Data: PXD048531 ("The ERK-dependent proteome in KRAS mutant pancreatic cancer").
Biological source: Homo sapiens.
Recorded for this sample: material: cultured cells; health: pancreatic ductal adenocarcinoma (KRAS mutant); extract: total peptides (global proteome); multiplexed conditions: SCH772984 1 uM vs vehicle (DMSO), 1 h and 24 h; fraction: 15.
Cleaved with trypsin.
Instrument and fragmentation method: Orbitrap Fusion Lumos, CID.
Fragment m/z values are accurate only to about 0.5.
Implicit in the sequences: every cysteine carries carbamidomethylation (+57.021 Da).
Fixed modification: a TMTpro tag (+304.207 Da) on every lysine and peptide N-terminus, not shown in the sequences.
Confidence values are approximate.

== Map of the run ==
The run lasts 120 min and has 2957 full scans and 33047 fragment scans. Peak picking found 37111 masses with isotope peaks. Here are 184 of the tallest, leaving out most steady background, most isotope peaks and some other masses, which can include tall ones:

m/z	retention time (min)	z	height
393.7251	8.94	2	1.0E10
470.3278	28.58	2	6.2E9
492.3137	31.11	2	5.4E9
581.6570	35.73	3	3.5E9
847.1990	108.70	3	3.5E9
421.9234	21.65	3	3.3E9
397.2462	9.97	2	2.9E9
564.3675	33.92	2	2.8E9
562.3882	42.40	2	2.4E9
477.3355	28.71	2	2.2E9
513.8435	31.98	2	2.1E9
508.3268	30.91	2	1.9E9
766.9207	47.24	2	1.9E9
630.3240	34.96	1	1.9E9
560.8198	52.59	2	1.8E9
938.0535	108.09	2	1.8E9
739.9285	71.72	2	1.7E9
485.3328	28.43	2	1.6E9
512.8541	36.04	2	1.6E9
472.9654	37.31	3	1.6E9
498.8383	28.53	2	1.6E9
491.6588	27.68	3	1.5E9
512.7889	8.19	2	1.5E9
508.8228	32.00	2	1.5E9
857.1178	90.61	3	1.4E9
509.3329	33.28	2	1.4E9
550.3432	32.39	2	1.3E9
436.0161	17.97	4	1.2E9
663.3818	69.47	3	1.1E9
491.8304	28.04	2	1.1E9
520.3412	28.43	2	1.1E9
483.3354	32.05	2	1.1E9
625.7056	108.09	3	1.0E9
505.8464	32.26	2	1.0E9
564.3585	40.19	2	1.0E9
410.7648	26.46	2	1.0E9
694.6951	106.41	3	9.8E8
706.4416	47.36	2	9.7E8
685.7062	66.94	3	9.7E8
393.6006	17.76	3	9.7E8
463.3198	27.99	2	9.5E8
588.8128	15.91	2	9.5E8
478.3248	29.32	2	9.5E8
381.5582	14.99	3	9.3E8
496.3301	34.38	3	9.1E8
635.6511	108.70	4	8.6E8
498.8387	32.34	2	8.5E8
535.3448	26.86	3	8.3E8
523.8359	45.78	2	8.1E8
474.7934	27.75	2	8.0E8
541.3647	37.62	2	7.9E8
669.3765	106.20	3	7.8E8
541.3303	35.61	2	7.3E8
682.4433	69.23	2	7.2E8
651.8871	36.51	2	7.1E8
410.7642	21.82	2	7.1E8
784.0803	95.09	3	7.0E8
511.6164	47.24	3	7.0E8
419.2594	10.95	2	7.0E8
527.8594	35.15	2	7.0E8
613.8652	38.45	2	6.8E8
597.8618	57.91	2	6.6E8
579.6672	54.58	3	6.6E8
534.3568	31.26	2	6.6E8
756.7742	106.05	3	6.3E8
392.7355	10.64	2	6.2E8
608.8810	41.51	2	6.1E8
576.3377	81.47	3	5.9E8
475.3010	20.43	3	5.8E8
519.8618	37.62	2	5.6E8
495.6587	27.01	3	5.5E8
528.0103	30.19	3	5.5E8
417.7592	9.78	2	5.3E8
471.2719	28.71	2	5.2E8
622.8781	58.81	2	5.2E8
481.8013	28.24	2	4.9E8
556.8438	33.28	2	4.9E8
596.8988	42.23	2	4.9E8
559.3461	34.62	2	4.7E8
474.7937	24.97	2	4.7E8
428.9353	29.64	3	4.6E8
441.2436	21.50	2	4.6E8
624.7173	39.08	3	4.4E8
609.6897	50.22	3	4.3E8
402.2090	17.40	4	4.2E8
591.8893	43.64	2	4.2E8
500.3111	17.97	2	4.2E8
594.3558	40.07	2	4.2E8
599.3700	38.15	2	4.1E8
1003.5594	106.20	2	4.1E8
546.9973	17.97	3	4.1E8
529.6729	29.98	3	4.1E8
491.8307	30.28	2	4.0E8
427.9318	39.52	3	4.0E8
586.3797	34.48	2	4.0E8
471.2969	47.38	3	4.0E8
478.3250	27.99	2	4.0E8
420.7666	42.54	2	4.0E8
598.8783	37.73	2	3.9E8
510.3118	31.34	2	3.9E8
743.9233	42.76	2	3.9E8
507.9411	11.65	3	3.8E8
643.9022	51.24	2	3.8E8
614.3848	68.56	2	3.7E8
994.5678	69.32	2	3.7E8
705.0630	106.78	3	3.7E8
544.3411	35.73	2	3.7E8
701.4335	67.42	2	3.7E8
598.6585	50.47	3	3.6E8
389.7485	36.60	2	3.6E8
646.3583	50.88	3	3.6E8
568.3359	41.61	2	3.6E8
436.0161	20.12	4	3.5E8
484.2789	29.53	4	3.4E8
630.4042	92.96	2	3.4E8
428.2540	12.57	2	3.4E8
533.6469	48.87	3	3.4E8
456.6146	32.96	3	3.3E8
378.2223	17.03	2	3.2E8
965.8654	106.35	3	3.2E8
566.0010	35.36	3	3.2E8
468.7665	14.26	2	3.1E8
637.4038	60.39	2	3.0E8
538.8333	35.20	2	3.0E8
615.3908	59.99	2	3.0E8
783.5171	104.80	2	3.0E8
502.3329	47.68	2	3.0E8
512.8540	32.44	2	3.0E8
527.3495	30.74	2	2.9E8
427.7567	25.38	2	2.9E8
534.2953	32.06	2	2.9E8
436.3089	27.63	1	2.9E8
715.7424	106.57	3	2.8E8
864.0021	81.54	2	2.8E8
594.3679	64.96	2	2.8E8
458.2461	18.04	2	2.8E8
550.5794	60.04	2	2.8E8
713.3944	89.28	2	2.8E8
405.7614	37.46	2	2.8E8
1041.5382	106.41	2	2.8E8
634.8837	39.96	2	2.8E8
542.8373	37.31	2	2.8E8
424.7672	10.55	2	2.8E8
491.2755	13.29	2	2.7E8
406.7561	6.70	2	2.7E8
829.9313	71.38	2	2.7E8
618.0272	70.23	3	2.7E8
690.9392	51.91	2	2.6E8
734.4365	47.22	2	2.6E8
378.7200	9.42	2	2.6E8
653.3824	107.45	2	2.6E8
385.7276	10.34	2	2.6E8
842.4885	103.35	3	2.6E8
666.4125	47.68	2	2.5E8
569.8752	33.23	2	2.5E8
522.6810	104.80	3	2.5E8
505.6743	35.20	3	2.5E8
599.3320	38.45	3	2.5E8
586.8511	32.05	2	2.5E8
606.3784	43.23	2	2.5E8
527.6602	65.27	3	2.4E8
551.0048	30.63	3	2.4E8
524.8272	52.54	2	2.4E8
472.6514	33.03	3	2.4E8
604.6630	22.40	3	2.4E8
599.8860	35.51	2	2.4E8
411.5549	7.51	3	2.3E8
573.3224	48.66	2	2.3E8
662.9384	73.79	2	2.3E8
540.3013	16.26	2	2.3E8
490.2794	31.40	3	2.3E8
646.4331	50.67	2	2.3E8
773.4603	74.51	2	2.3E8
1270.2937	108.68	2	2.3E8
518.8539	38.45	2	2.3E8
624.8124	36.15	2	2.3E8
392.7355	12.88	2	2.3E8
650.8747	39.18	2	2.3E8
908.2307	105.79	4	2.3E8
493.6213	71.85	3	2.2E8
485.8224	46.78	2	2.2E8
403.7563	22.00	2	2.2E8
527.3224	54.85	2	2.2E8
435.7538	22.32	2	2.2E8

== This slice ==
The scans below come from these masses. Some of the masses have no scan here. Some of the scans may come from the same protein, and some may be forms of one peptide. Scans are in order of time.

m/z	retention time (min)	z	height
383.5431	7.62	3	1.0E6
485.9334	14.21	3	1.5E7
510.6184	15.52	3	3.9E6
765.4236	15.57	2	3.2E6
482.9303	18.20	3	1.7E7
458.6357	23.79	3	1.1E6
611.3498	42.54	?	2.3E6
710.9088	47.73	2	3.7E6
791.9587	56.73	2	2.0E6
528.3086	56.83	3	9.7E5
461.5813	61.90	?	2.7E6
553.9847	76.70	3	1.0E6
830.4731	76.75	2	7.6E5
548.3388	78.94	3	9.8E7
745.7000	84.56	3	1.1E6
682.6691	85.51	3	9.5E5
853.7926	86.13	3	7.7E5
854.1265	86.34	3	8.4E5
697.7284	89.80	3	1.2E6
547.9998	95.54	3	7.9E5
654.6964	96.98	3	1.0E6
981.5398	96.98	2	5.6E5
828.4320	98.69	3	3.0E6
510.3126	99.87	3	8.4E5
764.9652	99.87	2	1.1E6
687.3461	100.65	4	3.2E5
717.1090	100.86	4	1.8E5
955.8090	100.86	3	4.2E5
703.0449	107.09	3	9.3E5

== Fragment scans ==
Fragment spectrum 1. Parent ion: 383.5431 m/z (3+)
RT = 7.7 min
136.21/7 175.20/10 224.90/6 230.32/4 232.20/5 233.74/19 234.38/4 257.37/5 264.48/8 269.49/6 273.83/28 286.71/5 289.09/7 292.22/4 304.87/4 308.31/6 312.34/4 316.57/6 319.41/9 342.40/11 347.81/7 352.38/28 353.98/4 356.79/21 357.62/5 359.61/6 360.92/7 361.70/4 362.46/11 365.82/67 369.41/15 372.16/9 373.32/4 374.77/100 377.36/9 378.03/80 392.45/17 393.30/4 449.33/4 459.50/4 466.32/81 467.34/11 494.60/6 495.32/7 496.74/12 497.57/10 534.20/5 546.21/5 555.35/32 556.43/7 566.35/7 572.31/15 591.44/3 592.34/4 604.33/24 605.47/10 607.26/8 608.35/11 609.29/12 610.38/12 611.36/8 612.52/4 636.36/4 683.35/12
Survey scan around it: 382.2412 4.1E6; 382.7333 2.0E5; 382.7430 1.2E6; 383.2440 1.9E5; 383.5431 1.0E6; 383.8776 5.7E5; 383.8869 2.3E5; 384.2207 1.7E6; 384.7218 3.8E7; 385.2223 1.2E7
Annotation:
mz,ion
175.20,y1
232.20,y2
369.41,y3
466.32,y4
233.74,y4++
392.45,b1
555.35,b2
683.35,b3
459.50,b5++
378.03,precursor-H2O+++
136.21,Y immonium
393.30,b1 13C
467.34,y4 13C
556.43,b2 13C
Candidates, best first: {"SYQPHGR": "secure"}
Protein: WD repeat-containing protein 62 (WDR62, O43379)

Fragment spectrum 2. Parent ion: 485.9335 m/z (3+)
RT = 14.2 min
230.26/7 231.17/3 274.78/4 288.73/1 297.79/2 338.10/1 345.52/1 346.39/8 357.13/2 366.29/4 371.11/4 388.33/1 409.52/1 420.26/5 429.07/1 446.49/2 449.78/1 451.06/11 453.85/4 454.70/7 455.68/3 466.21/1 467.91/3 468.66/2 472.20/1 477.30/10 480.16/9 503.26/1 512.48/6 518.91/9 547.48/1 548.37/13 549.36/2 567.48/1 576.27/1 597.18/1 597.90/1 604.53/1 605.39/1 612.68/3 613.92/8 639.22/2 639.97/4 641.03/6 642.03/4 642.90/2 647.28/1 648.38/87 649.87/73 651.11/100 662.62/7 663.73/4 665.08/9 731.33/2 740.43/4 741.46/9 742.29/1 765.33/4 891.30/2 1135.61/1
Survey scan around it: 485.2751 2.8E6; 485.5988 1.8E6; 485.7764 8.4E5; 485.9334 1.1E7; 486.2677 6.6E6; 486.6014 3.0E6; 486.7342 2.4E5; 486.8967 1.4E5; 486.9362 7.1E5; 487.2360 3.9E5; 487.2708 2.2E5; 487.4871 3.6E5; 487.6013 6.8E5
Annotation:
mz,ion
451.06,y1
548.37,y2
274.78,y2++
765.33,y4
518.91,y6++
420.26,b1
454.70,b5++
480.16,precursor-H2O+++
549.36,y2 13C
Candidates, best first: {"DRDGCPK": "probable"}
Protein: PHD finger-like domain-containing protein 5A (PHF5A, Q7RTV0)

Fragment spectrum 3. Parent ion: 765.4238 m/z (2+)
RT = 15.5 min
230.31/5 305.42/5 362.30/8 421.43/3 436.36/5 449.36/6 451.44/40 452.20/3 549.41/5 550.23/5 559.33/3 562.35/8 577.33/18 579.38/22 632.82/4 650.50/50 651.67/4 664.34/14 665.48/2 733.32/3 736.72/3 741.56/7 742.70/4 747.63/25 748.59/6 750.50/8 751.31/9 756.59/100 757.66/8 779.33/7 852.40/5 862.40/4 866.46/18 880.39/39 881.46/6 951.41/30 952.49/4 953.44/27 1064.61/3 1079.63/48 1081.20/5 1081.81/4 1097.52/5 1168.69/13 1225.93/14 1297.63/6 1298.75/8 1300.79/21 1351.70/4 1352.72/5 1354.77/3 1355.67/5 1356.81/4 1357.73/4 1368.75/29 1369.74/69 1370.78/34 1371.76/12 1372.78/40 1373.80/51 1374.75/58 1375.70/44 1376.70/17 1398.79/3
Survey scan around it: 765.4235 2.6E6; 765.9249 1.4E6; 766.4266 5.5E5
Annotation:
mz,ion
451.44,y1
579.38,y2
650.50,y3
779.33,y4
866.46,y5
953.44,y6
1168.69,y8
362.30,b1
449.36,b2
577.33,b3
664.34,b4
751.31,b5
880.39,b6
951.41,b7
1079.63,b8
562.35,y2-NH3
1064.61,y7-NH3
559.33,b3-H2O
733.32,b5-H2O
862.40,b6-H2O
421.43,a2
549.41,a3
852.40,a6
756.59,precursor-H2O++
651.67,y3 13C
665.48,b4 13C
881.46,b6 13C
952.49,b7 13C
Candidates, best first: {"GSQSSEAQK": "secure"}
Protein: Nucleolar protein 9 (NOP9, Q86U38)

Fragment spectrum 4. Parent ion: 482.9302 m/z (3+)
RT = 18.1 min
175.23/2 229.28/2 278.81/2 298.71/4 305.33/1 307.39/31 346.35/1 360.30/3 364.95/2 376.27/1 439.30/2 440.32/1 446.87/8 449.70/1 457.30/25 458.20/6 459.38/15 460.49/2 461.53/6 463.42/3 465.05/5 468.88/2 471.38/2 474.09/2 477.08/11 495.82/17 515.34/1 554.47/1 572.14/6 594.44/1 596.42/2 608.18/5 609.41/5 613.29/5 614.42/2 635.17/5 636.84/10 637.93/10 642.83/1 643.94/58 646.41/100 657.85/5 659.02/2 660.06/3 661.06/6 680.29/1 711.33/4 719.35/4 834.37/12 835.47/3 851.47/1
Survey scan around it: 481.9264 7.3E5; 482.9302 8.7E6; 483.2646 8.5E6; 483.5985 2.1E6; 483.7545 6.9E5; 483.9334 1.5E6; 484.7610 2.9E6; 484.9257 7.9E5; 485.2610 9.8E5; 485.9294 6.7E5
Annotation:
mz,ion
457.30,y5
229.28,y5++
613.29,y6
307.39,y6++
459.38,b2
719.35,b4
834.37,b5
495.82,b6++
636.84,b10++
711.33,y7-NH3
477.08,precursor-H2O+++
458.20,y5 13C
460.49,b2 13C
614.42,y6 13C
835.47,b5 13C
Candidates, best first: {"PGPYDRPGAGR": "secure"}
Protein: Heterogeneous nuclear ribonucleoprotein H (HNRNPH1, P31943) (or a close relative)

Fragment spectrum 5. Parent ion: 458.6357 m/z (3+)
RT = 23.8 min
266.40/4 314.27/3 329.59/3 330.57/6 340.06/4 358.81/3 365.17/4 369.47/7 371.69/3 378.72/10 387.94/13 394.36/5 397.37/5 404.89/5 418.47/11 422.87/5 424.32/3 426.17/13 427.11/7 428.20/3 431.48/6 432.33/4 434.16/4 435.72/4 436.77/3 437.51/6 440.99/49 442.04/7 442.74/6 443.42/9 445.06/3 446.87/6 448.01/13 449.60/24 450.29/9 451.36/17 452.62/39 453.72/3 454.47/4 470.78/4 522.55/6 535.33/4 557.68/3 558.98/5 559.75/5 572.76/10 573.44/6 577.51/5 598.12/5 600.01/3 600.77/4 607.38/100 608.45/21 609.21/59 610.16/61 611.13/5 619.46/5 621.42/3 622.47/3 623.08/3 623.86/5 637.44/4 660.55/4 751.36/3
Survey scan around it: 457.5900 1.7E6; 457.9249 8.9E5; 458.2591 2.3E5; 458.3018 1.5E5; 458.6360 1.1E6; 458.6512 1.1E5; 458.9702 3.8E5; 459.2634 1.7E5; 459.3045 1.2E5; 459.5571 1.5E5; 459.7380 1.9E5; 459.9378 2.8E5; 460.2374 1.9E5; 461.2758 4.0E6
Annotation: no ion series assigned
Candidates, best first: no reliable match

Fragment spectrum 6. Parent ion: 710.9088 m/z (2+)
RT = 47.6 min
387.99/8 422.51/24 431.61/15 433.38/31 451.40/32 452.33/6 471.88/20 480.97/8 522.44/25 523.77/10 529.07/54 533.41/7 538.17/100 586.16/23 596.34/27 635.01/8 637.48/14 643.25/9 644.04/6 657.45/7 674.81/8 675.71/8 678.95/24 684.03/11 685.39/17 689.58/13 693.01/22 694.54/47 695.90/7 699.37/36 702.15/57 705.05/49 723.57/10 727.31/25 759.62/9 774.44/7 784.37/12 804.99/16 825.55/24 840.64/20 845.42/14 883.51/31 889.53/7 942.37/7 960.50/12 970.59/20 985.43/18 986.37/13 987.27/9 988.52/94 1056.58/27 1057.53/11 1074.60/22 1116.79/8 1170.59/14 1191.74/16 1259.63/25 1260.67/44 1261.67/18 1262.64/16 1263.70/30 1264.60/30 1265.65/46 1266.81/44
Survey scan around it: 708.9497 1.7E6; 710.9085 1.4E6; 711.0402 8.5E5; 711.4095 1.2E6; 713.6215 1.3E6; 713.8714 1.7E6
Annotation:
mz,ion
451.40,y1
538.17,y2
637.48,y3
694.54,y4
825.55,y5
988.52,y6
433.38,b1
596.34,b2
727.31,b3
784.37,b4
883.51,b5
970.59,b6
699.37,a3
702.15,precursor-H2O++
452.33,y1 13C
Candidates, best first: {"QYMGVSK": "secure"}
Protein: U3 small nucleolar RNA-associated protein 4 homolog (UTP4, Q969X6)

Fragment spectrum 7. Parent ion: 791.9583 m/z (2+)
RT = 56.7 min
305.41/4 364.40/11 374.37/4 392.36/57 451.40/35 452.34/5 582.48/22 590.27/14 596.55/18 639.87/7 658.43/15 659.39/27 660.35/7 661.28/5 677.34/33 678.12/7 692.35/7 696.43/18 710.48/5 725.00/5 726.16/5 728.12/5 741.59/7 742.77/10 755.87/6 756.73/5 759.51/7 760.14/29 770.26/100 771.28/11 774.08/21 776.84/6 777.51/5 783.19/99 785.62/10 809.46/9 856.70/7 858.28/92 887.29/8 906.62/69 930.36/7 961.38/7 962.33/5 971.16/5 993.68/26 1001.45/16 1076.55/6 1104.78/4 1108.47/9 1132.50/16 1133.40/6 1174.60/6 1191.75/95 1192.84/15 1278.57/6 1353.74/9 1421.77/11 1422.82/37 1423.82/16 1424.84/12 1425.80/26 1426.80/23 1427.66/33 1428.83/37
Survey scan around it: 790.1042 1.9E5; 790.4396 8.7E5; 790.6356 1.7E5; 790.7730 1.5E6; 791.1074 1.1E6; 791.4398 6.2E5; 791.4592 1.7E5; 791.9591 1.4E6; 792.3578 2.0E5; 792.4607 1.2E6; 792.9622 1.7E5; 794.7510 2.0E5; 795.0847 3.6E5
Annotation:
mz,ion
451.40,y1
582.48,y2
696.43,y3
809.46,y4
906.62,y5
993.68,y6
1191.75,y8
596.55,y8++
392.36,b1
677.34,b4
659.39,b4-H2O
364.40,a1
783.19,precursor-H2O++
452.34,y1 13C
660.35,b4-H2O 13C
1192.84,y8 13C
Candidates, best first: {"SPTSPLNMK": "secure"}
Protein: SWI/SNF-related matrix-associated actin-dependent regulator of chromatin subfamily A member 1 (SMARCA1, P28370)

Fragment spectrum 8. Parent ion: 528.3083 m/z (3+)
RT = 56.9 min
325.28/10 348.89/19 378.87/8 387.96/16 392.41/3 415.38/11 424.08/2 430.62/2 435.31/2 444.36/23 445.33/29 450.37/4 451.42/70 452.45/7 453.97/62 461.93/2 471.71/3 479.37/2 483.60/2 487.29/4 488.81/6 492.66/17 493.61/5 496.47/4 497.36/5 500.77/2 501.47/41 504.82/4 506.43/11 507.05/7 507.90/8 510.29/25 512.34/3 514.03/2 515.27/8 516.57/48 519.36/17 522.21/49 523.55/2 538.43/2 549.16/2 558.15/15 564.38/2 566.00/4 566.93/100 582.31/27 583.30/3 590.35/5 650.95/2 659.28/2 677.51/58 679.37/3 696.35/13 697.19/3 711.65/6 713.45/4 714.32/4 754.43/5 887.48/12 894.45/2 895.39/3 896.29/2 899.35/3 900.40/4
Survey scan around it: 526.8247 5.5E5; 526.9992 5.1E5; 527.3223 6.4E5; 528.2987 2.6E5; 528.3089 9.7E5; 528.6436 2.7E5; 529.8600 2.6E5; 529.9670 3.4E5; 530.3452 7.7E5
Same neutral mass as scan 7, at another charge and at about the same time. Shared peaks include that scan's y1, y2 and y3.
Annotation:
mz,ion
451.42,y1
582.31,y2
696.35,y3
348.89,y3++
453.97,y5++
497.36,y6++
590.35,b3
387.96,b5++
887.48,b6
444.36,b6++
501.47,b7++
566.93,b8++
679.37,y3-NH3
522.21,precursor-H2O+++
452.45,y1 13C
583.30,y2 13C
697.19,y3 13C
Candidates, best first: {"SPTSPLNMK": "secure"}
Protein: SWI/SNF-related matrix-associated actin-dependent regulator of chromatin subfamily A member 1 (SMARCA1, P28370)

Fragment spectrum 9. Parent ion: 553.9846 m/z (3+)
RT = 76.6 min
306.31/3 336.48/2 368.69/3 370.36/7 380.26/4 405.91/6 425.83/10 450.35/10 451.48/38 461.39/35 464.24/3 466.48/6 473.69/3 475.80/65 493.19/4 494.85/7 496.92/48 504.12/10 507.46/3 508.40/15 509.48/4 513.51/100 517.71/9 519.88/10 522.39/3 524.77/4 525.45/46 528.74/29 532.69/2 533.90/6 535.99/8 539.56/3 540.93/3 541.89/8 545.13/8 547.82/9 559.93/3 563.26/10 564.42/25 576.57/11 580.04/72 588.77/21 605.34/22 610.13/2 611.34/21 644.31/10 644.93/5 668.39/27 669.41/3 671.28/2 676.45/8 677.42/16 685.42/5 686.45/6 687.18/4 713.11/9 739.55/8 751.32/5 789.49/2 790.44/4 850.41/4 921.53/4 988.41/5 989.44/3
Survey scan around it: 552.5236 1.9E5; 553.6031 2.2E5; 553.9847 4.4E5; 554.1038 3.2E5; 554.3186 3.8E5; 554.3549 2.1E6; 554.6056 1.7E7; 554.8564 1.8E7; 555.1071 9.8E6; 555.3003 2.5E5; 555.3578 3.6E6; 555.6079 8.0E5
Annotation:
mz,ion
451.48,y1
611.34,y2
668.39,y3
739.55,y4
405.91,y5++
528.74,y7++
751.32,b4
850.41,b5
425.83,b5++
921.53,b6
461.39,b6++
496.92,b7++
525.45,b8++
605.34,b9++
669.41,y3 13C
Candidates, best first: {"DALFVAAGCK": "secure"}
Protein: BLOC-2 complex member HPS3 (HPS3, Q969F9)

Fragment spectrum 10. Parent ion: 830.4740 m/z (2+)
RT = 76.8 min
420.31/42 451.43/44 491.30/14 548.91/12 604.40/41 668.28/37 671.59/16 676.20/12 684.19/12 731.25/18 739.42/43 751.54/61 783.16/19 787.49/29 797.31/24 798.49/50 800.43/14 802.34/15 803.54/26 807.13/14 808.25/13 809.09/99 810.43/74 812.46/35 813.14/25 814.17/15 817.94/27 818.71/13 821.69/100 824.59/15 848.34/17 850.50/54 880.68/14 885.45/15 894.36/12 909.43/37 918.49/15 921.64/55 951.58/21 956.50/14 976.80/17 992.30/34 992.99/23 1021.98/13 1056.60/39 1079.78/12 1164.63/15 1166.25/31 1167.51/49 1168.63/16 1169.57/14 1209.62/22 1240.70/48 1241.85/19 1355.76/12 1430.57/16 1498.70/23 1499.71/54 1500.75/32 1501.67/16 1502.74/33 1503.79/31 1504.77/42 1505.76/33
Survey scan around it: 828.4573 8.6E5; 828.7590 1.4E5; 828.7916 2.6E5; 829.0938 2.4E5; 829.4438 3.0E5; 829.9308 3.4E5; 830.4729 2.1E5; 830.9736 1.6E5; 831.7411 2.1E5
The same neutral mass as scan 9, in a different charge state and at about the same time. Shared peaks include that scan's b4, b5, b6, y1, y3 and y4.
Annotation:
mz,ion
451.43,y1
668.28,y3
739.42,y4
810.43,y5
909.43,y6
1056.60,y7
1240.70,y9
420.31,b1
491.30,b2
604.40,b3
751.54,b4
850.50,b5
921.64,b6
1209.62,b9
821.69,precursor-H2O++
1241.85,y9 13C
Candidates, best first: {"DALFVAAGCK": "secure"}
Protein: BLOC-2 complex member HPS3 (HPS3, Q969F9)

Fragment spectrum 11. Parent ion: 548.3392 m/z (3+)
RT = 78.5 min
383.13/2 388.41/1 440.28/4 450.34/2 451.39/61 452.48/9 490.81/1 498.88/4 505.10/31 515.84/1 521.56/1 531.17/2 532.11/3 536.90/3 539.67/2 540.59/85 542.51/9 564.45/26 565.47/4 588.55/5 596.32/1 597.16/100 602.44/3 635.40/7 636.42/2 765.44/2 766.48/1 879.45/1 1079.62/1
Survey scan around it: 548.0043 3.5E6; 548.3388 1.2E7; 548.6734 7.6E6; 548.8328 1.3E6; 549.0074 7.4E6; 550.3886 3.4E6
Annotation:
mz,ion
451.39,y1
765.44,y4
440.28,y5++
564.45,b2
635.40,y3-NH3
452.48,y1 13C
636.42,y3-NH3 13C
766.48,y4 13C
Candidates, best first: {"MQSLLISNK picked at isotope +1": "favoured", "FNEVVSVLK": "outside chance", "MQSLLISN(+0.98)K": "outside chance"}
Protein: Intermembrane lipid transfer protein VPS13B (VPS13B, Q7Z7G8), if the peptide is right

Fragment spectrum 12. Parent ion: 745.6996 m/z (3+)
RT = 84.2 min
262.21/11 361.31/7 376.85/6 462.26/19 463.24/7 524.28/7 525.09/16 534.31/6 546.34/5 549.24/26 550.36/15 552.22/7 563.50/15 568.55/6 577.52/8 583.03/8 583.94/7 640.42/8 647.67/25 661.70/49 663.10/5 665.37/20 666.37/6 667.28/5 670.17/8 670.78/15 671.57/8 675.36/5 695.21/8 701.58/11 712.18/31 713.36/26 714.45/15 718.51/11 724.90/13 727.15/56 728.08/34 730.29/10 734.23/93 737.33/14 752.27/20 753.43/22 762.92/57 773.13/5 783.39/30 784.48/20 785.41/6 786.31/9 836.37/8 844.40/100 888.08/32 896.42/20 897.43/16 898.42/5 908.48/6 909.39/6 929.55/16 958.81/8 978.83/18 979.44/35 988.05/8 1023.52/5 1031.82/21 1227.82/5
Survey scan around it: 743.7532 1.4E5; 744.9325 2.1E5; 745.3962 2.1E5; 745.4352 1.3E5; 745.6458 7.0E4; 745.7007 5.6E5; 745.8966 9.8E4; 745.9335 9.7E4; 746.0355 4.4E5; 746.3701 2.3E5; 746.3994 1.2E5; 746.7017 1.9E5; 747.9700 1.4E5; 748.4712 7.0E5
Annotation:
mz,ion
262.21,y2
361.31,y3
462.26,y4
549.24,y5
712.18,y6
783.39,y7
896.42,y8
786.31,y14++
552.22,b2
665.37,b3
752.27,b4
577.52,b8++
670.78,b9++
727.15,b10++
695.21,y6-NH3
753.43,b11-H2O++
524.28,a2
463.24,y4 13C
666.37,b3 13C
784.48,y7 13C
Candidates, best first: {"SCISPCGSWIAYSTVSR": "secure"}
Protein: U3 small nucleolar RNA-associated protein 4 homolog (UTP4, Q969X6)

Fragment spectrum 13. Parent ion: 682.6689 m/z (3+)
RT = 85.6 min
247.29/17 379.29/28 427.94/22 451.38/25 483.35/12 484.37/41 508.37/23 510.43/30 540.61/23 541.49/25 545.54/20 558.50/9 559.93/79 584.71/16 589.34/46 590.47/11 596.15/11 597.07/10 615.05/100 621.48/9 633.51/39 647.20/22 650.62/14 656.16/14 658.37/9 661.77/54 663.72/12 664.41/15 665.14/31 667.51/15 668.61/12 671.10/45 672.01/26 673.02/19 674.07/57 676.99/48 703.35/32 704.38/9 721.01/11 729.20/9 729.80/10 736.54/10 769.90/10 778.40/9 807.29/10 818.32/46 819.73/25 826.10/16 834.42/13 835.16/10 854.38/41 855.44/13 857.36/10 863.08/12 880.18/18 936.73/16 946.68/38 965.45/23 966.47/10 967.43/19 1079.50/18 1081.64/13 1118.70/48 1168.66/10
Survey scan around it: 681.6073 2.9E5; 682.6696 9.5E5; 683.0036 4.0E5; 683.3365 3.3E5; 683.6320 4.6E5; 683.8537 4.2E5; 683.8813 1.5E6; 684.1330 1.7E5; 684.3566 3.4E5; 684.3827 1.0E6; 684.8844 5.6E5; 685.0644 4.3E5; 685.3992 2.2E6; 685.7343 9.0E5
Annotation:
mz,ion
379.29,y3
589.34,y5
703.35,y6
818.32,y7
965.45,y8
483.35,y8++
1079.50,y9
661.77,y11++
854.38,b4
967.43,b5
484.37,b5++
1081.64,b6
615.05,b7++
729.80,b9++
834.42,b11++
863.08,b12++
936.73,b13++
676.99,precursor-H2O+++
590.47,y5 13C
704.38,y6 13C
855.44,b4 13C
966.47,y8 13C
Candidates, best first: {"YQEELNFDNPLGM(+15.99)R": "secure"}
Protein: Ubiquitin carboxyl-terminal hydrolase 15 (USP15, Q9Y4E8)

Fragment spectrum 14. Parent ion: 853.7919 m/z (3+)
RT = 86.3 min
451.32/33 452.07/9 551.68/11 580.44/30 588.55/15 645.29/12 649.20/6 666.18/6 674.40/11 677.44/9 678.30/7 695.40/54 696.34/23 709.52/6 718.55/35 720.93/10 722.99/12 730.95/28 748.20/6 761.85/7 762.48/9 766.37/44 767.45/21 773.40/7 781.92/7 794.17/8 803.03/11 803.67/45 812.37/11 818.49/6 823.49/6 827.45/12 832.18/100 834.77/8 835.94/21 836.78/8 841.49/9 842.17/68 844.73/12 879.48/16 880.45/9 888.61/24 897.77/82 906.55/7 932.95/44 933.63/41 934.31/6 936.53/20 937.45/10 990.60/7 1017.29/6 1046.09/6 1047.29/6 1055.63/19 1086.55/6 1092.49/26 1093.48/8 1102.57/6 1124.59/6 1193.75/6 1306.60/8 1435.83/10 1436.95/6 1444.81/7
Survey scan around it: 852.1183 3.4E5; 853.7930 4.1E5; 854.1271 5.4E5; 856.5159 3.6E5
Annotation:
mz,ion
451.32,y1
580.44,y2
695.40,y3
766.37,y4
879.48,y5
936.53,y6
1124.59,y8
827.45,y13++
649.20,b3
906.55,b6
1092.49,b8
1193.75,b9
1306.60,b10
1435.83,b11
718.55,b11++
761.85,b12++
812.37,b13++
897.77,b15++
932.95,b16++
990.60,b17++
677.44,y3-H2O
818.49,y13-H2O++
588.55,b9-H2O++
709.52,b11-H2O++
803.67,b13-H2O++
832.18,b14-H2O++
1046.09,b18-H2O++
888.61,b15-H2O++ or b6-H2O
696.34,y3 13C
767.45,y4 13C
880.45,y5 13C
937.45,y6 13C
1093.48,b8 13C
1436.95,b11 13C
Candidates, best first: {"SEQSGLSVTLESTGLADEK": "secure"}
Protein: BLOC-2 complex member HPS3 (HPS3, Q969F9)

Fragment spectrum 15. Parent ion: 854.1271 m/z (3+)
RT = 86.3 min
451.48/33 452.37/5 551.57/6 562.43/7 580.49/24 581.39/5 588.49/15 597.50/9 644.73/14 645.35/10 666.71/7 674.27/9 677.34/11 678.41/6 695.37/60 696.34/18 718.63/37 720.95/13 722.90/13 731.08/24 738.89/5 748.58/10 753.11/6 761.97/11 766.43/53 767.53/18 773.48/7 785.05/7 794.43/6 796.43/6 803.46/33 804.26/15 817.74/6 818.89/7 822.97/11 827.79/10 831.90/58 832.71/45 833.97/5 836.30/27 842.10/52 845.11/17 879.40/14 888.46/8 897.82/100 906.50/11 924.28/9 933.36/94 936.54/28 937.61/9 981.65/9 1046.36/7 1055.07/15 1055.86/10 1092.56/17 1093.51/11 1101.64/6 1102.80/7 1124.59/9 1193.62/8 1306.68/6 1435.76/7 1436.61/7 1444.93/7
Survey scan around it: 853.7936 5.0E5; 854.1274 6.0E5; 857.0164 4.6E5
Annotation:
mz,ion
451.48,y1
580.49,y2
695.37,y3
766.43,y4
879.40,y5
936.54,y6
1124.59,y8
827.79,y13++
906.50,b6
1092.56,b8
1193.62,b9
597.50,b9++
1306.68,b10
1435.76,b11
718.63,b11++
761.97,b12++
897.82,b15++
933.36,b16++
1055.07,b18++
562.43,y2-H2O
677.34,y3-H2O
588.49,b9-H2O++
753.11,b12-H2O++
803.46,b13-H2O++
831.90,b14-H2O++
924.28,b16-H2O++
981.65,b17-H2O++
452.37,y1 13C
581.39,y2 13C
696.34,y3 13C
767.53,y4 13C
937.61,y6 13C
1093.51,b8 13C
1436.61,b11 13C
Candidates, best first: {"SEQSGLSVTLESTGLADEK picked at isotope +1": "secure"}
Protein: BLOC-2 complex member HPS3 (HPS3, Q969F9)

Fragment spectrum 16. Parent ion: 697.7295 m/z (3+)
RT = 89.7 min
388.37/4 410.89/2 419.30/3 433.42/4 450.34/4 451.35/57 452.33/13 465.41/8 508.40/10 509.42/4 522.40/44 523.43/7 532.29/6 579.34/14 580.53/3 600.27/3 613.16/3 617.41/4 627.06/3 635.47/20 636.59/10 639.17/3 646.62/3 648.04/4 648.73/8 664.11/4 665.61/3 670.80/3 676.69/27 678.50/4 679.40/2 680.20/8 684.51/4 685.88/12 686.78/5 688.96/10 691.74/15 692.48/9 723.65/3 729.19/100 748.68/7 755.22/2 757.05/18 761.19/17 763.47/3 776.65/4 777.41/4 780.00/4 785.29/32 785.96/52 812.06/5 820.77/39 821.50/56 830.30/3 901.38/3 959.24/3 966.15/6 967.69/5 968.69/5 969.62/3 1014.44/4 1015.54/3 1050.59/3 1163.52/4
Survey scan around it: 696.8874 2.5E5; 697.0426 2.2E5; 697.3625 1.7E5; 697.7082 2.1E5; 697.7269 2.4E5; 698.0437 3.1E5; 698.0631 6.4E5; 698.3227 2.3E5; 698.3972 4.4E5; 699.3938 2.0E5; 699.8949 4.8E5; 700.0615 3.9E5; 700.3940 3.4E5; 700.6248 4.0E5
Annotation:
mz,ion
451.35,y1
522.40,y2
635.47,y3
729.19,b11++
785.29,b12++
579.34,b3-NH3
820.77,y13++ or b13++
691.74,precursor-H2O+++
523.43,y2 13C
580.53,b3-NH3 13C
Candidates, best first: {"FGSYAAIQENALAK": "secure"}
Protein: Phospholipase D1 (PLD1, Q13393)

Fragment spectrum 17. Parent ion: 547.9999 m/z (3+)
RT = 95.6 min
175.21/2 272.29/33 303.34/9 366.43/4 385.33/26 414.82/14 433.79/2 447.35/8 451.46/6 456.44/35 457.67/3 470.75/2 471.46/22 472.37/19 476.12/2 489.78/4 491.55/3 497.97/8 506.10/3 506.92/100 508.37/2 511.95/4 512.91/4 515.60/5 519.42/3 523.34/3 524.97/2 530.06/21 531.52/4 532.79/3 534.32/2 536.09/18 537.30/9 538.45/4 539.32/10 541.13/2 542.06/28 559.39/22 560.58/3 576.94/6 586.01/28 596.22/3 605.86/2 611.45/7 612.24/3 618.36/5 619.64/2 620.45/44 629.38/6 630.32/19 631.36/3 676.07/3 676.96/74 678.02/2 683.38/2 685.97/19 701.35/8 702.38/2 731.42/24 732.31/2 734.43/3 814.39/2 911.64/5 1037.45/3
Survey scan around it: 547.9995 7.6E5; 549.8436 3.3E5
Annotation:
mz,ion
175.21,y1
272.29,y2
385.33,y3
559.39,y5
630.32,y6
701.35,y7
814.39,y8
911.64,y9
456.44,y9++
618.36,b3
731.42,b4
414.82,b5++
506.92,b7++
586.01,b9++
685.97,b11++
620.45,b10-H2O++
676.96,b11-H2O++
471.46,b6++ or b2-H2O
560.58,y5 13C
631.36,y6 13C
702.38,y7 13C
732.31,b4 13C
Candidates, best first: {"ALELPLAASSIPR": "secure"}
Protein: Microtubule-associated protein 1S (MAP1S, Q66K74)

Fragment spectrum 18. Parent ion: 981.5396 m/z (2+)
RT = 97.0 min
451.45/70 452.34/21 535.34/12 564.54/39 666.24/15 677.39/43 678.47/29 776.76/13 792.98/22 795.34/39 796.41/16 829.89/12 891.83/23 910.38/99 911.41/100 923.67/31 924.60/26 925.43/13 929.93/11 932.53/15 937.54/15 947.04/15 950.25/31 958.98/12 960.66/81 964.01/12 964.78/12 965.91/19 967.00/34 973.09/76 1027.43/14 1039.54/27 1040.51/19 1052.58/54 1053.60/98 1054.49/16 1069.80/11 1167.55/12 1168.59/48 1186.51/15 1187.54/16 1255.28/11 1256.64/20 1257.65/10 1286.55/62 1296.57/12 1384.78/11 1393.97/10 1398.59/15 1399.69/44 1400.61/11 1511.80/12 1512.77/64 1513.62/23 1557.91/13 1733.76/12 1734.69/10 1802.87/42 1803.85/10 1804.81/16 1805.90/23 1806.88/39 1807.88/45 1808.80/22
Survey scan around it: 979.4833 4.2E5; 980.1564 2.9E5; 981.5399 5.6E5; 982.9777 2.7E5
Annotation:
mz,ion
451.45,y1
564.54,y2
677.39,y3
776.76,y4
923.67,y5
1052.58,y6
1167.55,y7
1296.57,y8
535.34,b2
666.24,b3
795.34,b4
910.38,b5
1039.54,b6
1186.51,b7
1398.59,b9
1511.80,b10
1168.59,b7-H2O
452.34,y1 13C
796.41,b4 13C
1040.51,b6 13C
Candidates, best first: {"TEMEN(+0.98)EFVLIK": "secure"}
Protein: Keratin, type II cytoskeletal 8 (KRT8, P05787) (or a close relative)

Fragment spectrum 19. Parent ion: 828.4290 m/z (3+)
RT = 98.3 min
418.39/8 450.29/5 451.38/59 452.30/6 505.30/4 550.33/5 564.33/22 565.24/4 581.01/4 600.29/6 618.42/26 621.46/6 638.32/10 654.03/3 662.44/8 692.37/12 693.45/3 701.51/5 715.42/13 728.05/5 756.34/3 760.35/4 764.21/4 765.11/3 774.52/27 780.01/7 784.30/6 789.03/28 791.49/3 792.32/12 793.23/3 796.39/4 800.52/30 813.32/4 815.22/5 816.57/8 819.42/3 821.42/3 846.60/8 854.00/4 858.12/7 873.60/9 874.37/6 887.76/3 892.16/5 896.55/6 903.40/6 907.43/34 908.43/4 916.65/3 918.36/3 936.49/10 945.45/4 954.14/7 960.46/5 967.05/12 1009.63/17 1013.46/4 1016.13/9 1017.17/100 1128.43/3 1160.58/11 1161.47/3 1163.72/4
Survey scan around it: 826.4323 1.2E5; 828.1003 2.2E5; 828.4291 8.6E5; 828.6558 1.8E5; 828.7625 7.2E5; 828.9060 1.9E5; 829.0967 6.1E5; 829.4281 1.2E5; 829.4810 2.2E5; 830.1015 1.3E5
Annotation:
mz,ion
451.38,y1
564.33,y2
692.37,y3
821.42,y4
936.49,y5
1163.72,y7
662.44,y8++
789.03,y11++
792.32,b4
907.43,b5
1160.58,b8
774.52,b11++
960.46,b14++
1017.17,b15++
550.33,a2
452.30,y1 13C
565.24,y2 13C
793.23,b4 13C
908.43,b5 13C
1161.47,b8 13C
Candidates, best first: {"SWDVDPGVCNLDEQLK": "secure"}
Protein: Microtubule-associated protein 1S (MAP1S, Q66K74)

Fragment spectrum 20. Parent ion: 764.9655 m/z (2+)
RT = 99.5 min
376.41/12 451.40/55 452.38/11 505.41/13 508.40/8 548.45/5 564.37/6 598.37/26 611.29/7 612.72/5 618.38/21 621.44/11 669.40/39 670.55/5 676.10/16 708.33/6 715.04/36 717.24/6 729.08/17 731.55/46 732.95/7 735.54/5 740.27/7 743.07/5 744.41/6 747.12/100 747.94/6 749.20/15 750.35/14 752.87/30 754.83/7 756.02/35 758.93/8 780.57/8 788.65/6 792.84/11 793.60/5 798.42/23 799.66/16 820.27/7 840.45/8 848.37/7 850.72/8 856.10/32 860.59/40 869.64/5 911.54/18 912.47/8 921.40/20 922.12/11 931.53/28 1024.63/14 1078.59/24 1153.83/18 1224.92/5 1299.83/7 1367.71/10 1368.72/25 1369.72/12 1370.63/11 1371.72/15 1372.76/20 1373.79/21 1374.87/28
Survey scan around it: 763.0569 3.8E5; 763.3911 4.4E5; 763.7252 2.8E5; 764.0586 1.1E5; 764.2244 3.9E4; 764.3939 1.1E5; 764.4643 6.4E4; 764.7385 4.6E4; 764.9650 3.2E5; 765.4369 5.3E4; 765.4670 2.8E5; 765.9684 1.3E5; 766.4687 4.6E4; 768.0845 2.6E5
Annotation:
mz,ion
451.40,y1
598.37,y2
669.40,y3
798.42,y4
911.54,y5
1024.63,y6
505.41,b2
618.38,b3
731.55,b4
860.59,b5
931.53,b6
1078.59,b7
780.57,y4-H2O
756.02,precursor-H2O++
452.38,y1 13C
670.55,y3 13C
912.47,y5 13C
Candidates, best first: {"AELLEAFK": "secure"}
Protein: BLOC-2 complex member HPS3 (HPS3, Q969F9)

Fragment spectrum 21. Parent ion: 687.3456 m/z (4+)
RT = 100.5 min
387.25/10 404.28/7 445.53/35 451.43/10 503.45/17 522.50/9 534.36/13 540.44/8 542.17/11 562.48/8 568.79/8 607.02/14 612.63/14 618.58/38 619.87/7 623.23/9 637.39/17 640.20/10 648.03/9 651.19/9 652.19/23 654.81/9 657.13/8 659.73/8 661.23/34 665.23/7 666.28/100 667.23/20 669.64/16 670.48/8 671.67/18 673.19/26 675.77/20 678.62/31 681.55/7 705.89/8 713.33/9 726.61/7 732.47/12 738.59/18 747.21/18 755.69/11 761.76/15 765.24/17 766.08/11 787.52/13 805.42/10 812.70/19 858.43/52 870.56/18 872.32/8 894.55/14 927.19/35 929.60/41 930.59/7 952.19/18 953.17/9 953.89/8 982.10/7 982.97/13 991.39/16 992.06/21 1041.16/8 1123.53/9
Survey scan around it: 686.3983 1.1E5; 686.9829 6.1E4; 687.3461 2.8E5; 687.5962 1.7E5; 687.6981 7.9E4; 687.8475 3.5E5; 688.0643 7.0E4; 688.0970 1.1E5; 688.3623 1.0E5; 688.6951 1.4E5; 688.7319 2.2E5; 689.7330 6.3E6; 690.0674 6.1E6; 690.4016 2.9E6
Annotation:
mz,ion
387.25,y3
534.36,y4
445.53,y7++
623.23,y10++
755.69,y12++
812.70,y13++
927.19,y15++
618.58,y15+++
1041.16,y17++
404.28,b1
503.45,b2
666.28,b3
894.55,b5
1123.53,b7
929.60,b13++
858.43,b19+++
872.32,y7-NH3 or b12++
991.39,y16++ or b6-NH3
667.23,b3 13C
Candidates, best first: {"VVYVENDIQHLQDMSHFPDR": "secure"}
Protein: WD repeat-containing protein 62 (WDR62, O43379)

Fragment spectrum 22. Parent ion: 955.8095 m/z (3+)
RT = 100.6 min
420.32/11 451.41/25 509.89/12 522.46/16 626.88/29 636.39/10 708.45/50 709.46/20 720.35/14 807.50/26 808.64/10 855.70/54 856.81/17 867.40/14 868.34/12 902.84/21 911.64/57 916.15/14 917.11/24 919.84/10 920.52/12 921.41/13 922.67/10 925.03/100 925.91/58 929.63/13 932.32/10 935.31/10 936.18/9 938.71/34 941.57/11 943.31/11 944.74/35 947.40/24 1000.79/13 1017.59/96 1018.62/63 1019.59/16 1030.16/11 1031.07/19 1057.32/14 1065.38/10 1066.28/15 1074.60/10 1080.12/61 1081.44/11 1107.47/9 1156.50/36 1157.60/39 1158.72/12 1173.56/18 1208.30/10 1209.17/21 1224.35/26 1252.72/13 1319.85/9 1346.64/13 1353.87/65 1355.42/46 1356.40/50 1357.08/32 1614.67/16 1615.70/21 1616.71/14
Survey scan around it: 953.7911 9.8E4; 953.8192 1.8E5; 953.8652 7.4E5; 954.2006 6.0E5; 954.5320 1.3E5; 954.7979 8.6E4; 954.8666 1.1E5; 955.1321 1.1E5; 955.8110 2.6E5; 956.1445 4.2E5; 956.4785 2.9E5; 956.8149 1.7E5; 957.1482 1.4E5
Annotation:
mz,ion
451.41,y1
522.46,y2
708.45,y3
807.50,y4
1017.59,y6
855.70,y12++
919.84,y13++
420.32,b1
720.35,b3
867.40,b4
1156.50,b6
1614.67,b10
925.03,b12++
1030.16,b14++
1208.30,b17++
1157.60,y16-H2O++
709.46,y3 13C
808.64,y4 13C
1018.62,y6 13C
Candidates, best first: {"DNWFCEPCSNPHPLVWAK": "secure"}
Protein: MYND-type zinc finger-containing chromatin reader ZMYND8 (ZMYND8, Q9ULU4)

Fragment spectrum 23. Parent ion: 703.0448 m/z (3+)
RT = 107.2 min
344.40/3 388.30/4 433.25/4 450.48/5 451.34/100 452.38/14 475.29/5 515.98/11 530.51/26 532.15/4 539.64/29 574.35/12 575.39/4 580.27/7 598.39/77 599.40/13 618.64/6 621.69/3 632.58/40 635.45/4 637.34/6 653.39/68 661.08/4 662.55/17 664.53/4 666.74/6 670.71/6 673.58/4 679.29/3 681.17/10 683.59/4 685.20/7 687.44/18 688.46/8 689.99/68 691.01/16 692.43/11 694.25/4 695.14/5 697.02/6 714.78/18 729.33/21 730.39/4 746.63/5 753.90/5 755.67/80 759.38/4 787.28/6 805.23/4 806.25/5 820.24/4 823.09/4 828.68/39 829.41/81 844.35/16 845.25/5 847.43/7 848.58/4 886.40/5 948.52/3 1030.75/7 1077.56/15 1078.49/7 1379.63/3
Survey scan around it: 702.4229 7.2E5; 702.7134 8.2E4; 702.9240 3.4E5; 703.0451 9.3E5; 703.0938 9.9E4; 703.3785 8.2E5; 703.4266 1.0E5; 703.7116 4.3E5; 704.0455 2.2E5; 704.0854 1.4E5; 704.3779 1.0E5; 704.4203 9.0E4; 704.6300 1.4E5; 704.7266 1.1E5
Annotation:
mz,ion
451.34,y1
598.39,y2
729.33,y3
844.35,y4
515.98,y5++
475.29,b2
574.35,b3
687.44,b4
847.43,b5
948.52,b6
1077.56,b7
539.64,b7++
632.58,b8++
689.99,b9++
755.67,b10++
828.68,b11++
433.25,y1-H2O
530.51,b7-H2O++
452.38,y1 13C
575.39,b3 13C
599.40,y2 13C
688.46,b4 13C
730.39,y3 13C
845.25,y4 13C
848.58,b5 13C
1078.49,b7 13C
Candidates, best first: {"AVVICTEWDMFK": "secure"}
Protein: UDP-glucose 6-dehydrogenase (UGDH, O60701)

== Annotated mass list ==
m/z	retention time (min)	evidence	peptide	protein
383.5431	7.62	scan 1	SYQPHGR	WDR62
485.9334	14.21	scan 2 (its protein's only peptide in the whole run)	DRDGCPK	PHF5A (rests on one peptide)
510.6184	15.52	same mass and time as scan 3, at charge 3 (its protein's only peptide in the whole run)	GSQSSEAQK	NOP9 (rests on one peptide)
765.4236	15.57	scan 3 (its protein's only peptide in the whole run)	GSQSSEAQK	NOP9 (rests on one peptide)
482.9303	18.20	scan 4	PGPYDRPGAGR	HNRNPH1 (or a close relative)
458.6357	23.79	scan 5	not assigned	-
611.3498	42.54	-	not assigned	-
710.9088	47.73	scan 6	QYMGVSK	UTP4
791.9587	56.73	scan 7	SPTSPLNMK	SMARCA1
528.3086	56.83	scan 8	SPTSPLNMK	SMARCA1
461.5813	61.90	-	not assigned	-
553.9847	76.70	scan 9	DALFVAAGCK	HPS3
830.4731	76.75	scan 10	DALFVAAGCK	HPS3
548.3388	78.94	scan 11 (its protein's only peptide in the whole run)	MQSLLISNK picked at isotope +1 (uncertain)	VPS13B, if the peptide is right (rests on one peptide)
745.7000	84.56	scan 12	SCISPCGSWIAYSTVSR	UTP4
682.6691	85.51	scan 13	YQEELNFDNPLGM(+15.99)R	USP15
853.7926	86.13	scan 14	SEQSGLSVTLESTGLADEK	HPS3
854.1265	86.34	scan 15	SEQSGLSVTLESTGLADEK picked at isotope +1	HPS3
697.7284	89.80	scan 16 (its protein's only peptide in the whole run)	FGSYAAIQENALAK	PLD1 (rests on one peptide)
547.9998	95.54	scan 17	ALELPLAASSIPR	MAP1S
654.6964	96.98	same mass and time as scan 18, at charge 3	TEMEN(+0.98)EFVLIK	KRT8 (or a close relative)
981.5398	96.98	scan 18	TEMEN(+0.98)EFVLIK	KRT8 (or a close relative)
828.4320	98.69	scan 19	SWDVDPGVCNLDEQLK	MAP1S
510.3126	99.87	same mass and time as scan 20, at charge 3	AELLEAFK	HPS3
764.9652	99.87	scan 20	AELLEAFK	HPS3
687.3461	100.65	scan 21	VVYVENDIQHLQDMSHFPDR	WDR62
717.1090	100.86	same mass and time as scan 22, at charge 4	DNWFCEPCSNPHPLVWAK	ZMYND8
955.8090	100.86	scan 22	DNWFCEPCSNPHPLVWAK	ZMYND8
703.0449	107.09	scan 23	AVVICTEWDMFK	UGDH

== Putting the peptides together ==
- Scans 1 and 21: 2 peptides of WD repeat-containing protein 62 (WDR62, O43379). These scans cover residues 462-481 and 857-863 of its 1518 residues.
- Scans 6 and 12: 2 peptides of U3 small nucleolar RNA-associated protein 4 homolog (UTP4, Q969X6). These scans cover residues 187-193 and 396-412 of its 686 residues.
- Scans 9, 10, 14, 15 and 20: 3 peptides of BLOC-2 complex member HPS3 (HPS3, Q969F9). These scans cover residues 31-40, 265-283 and 545-552 of its 1004 residues.
- Scans 17 and 19: 2 peptides of Microtubule-associated protein 1S (MAP1S, Q66K74). These scans cover residues 43-58 and 623-635 of its 1059 residues.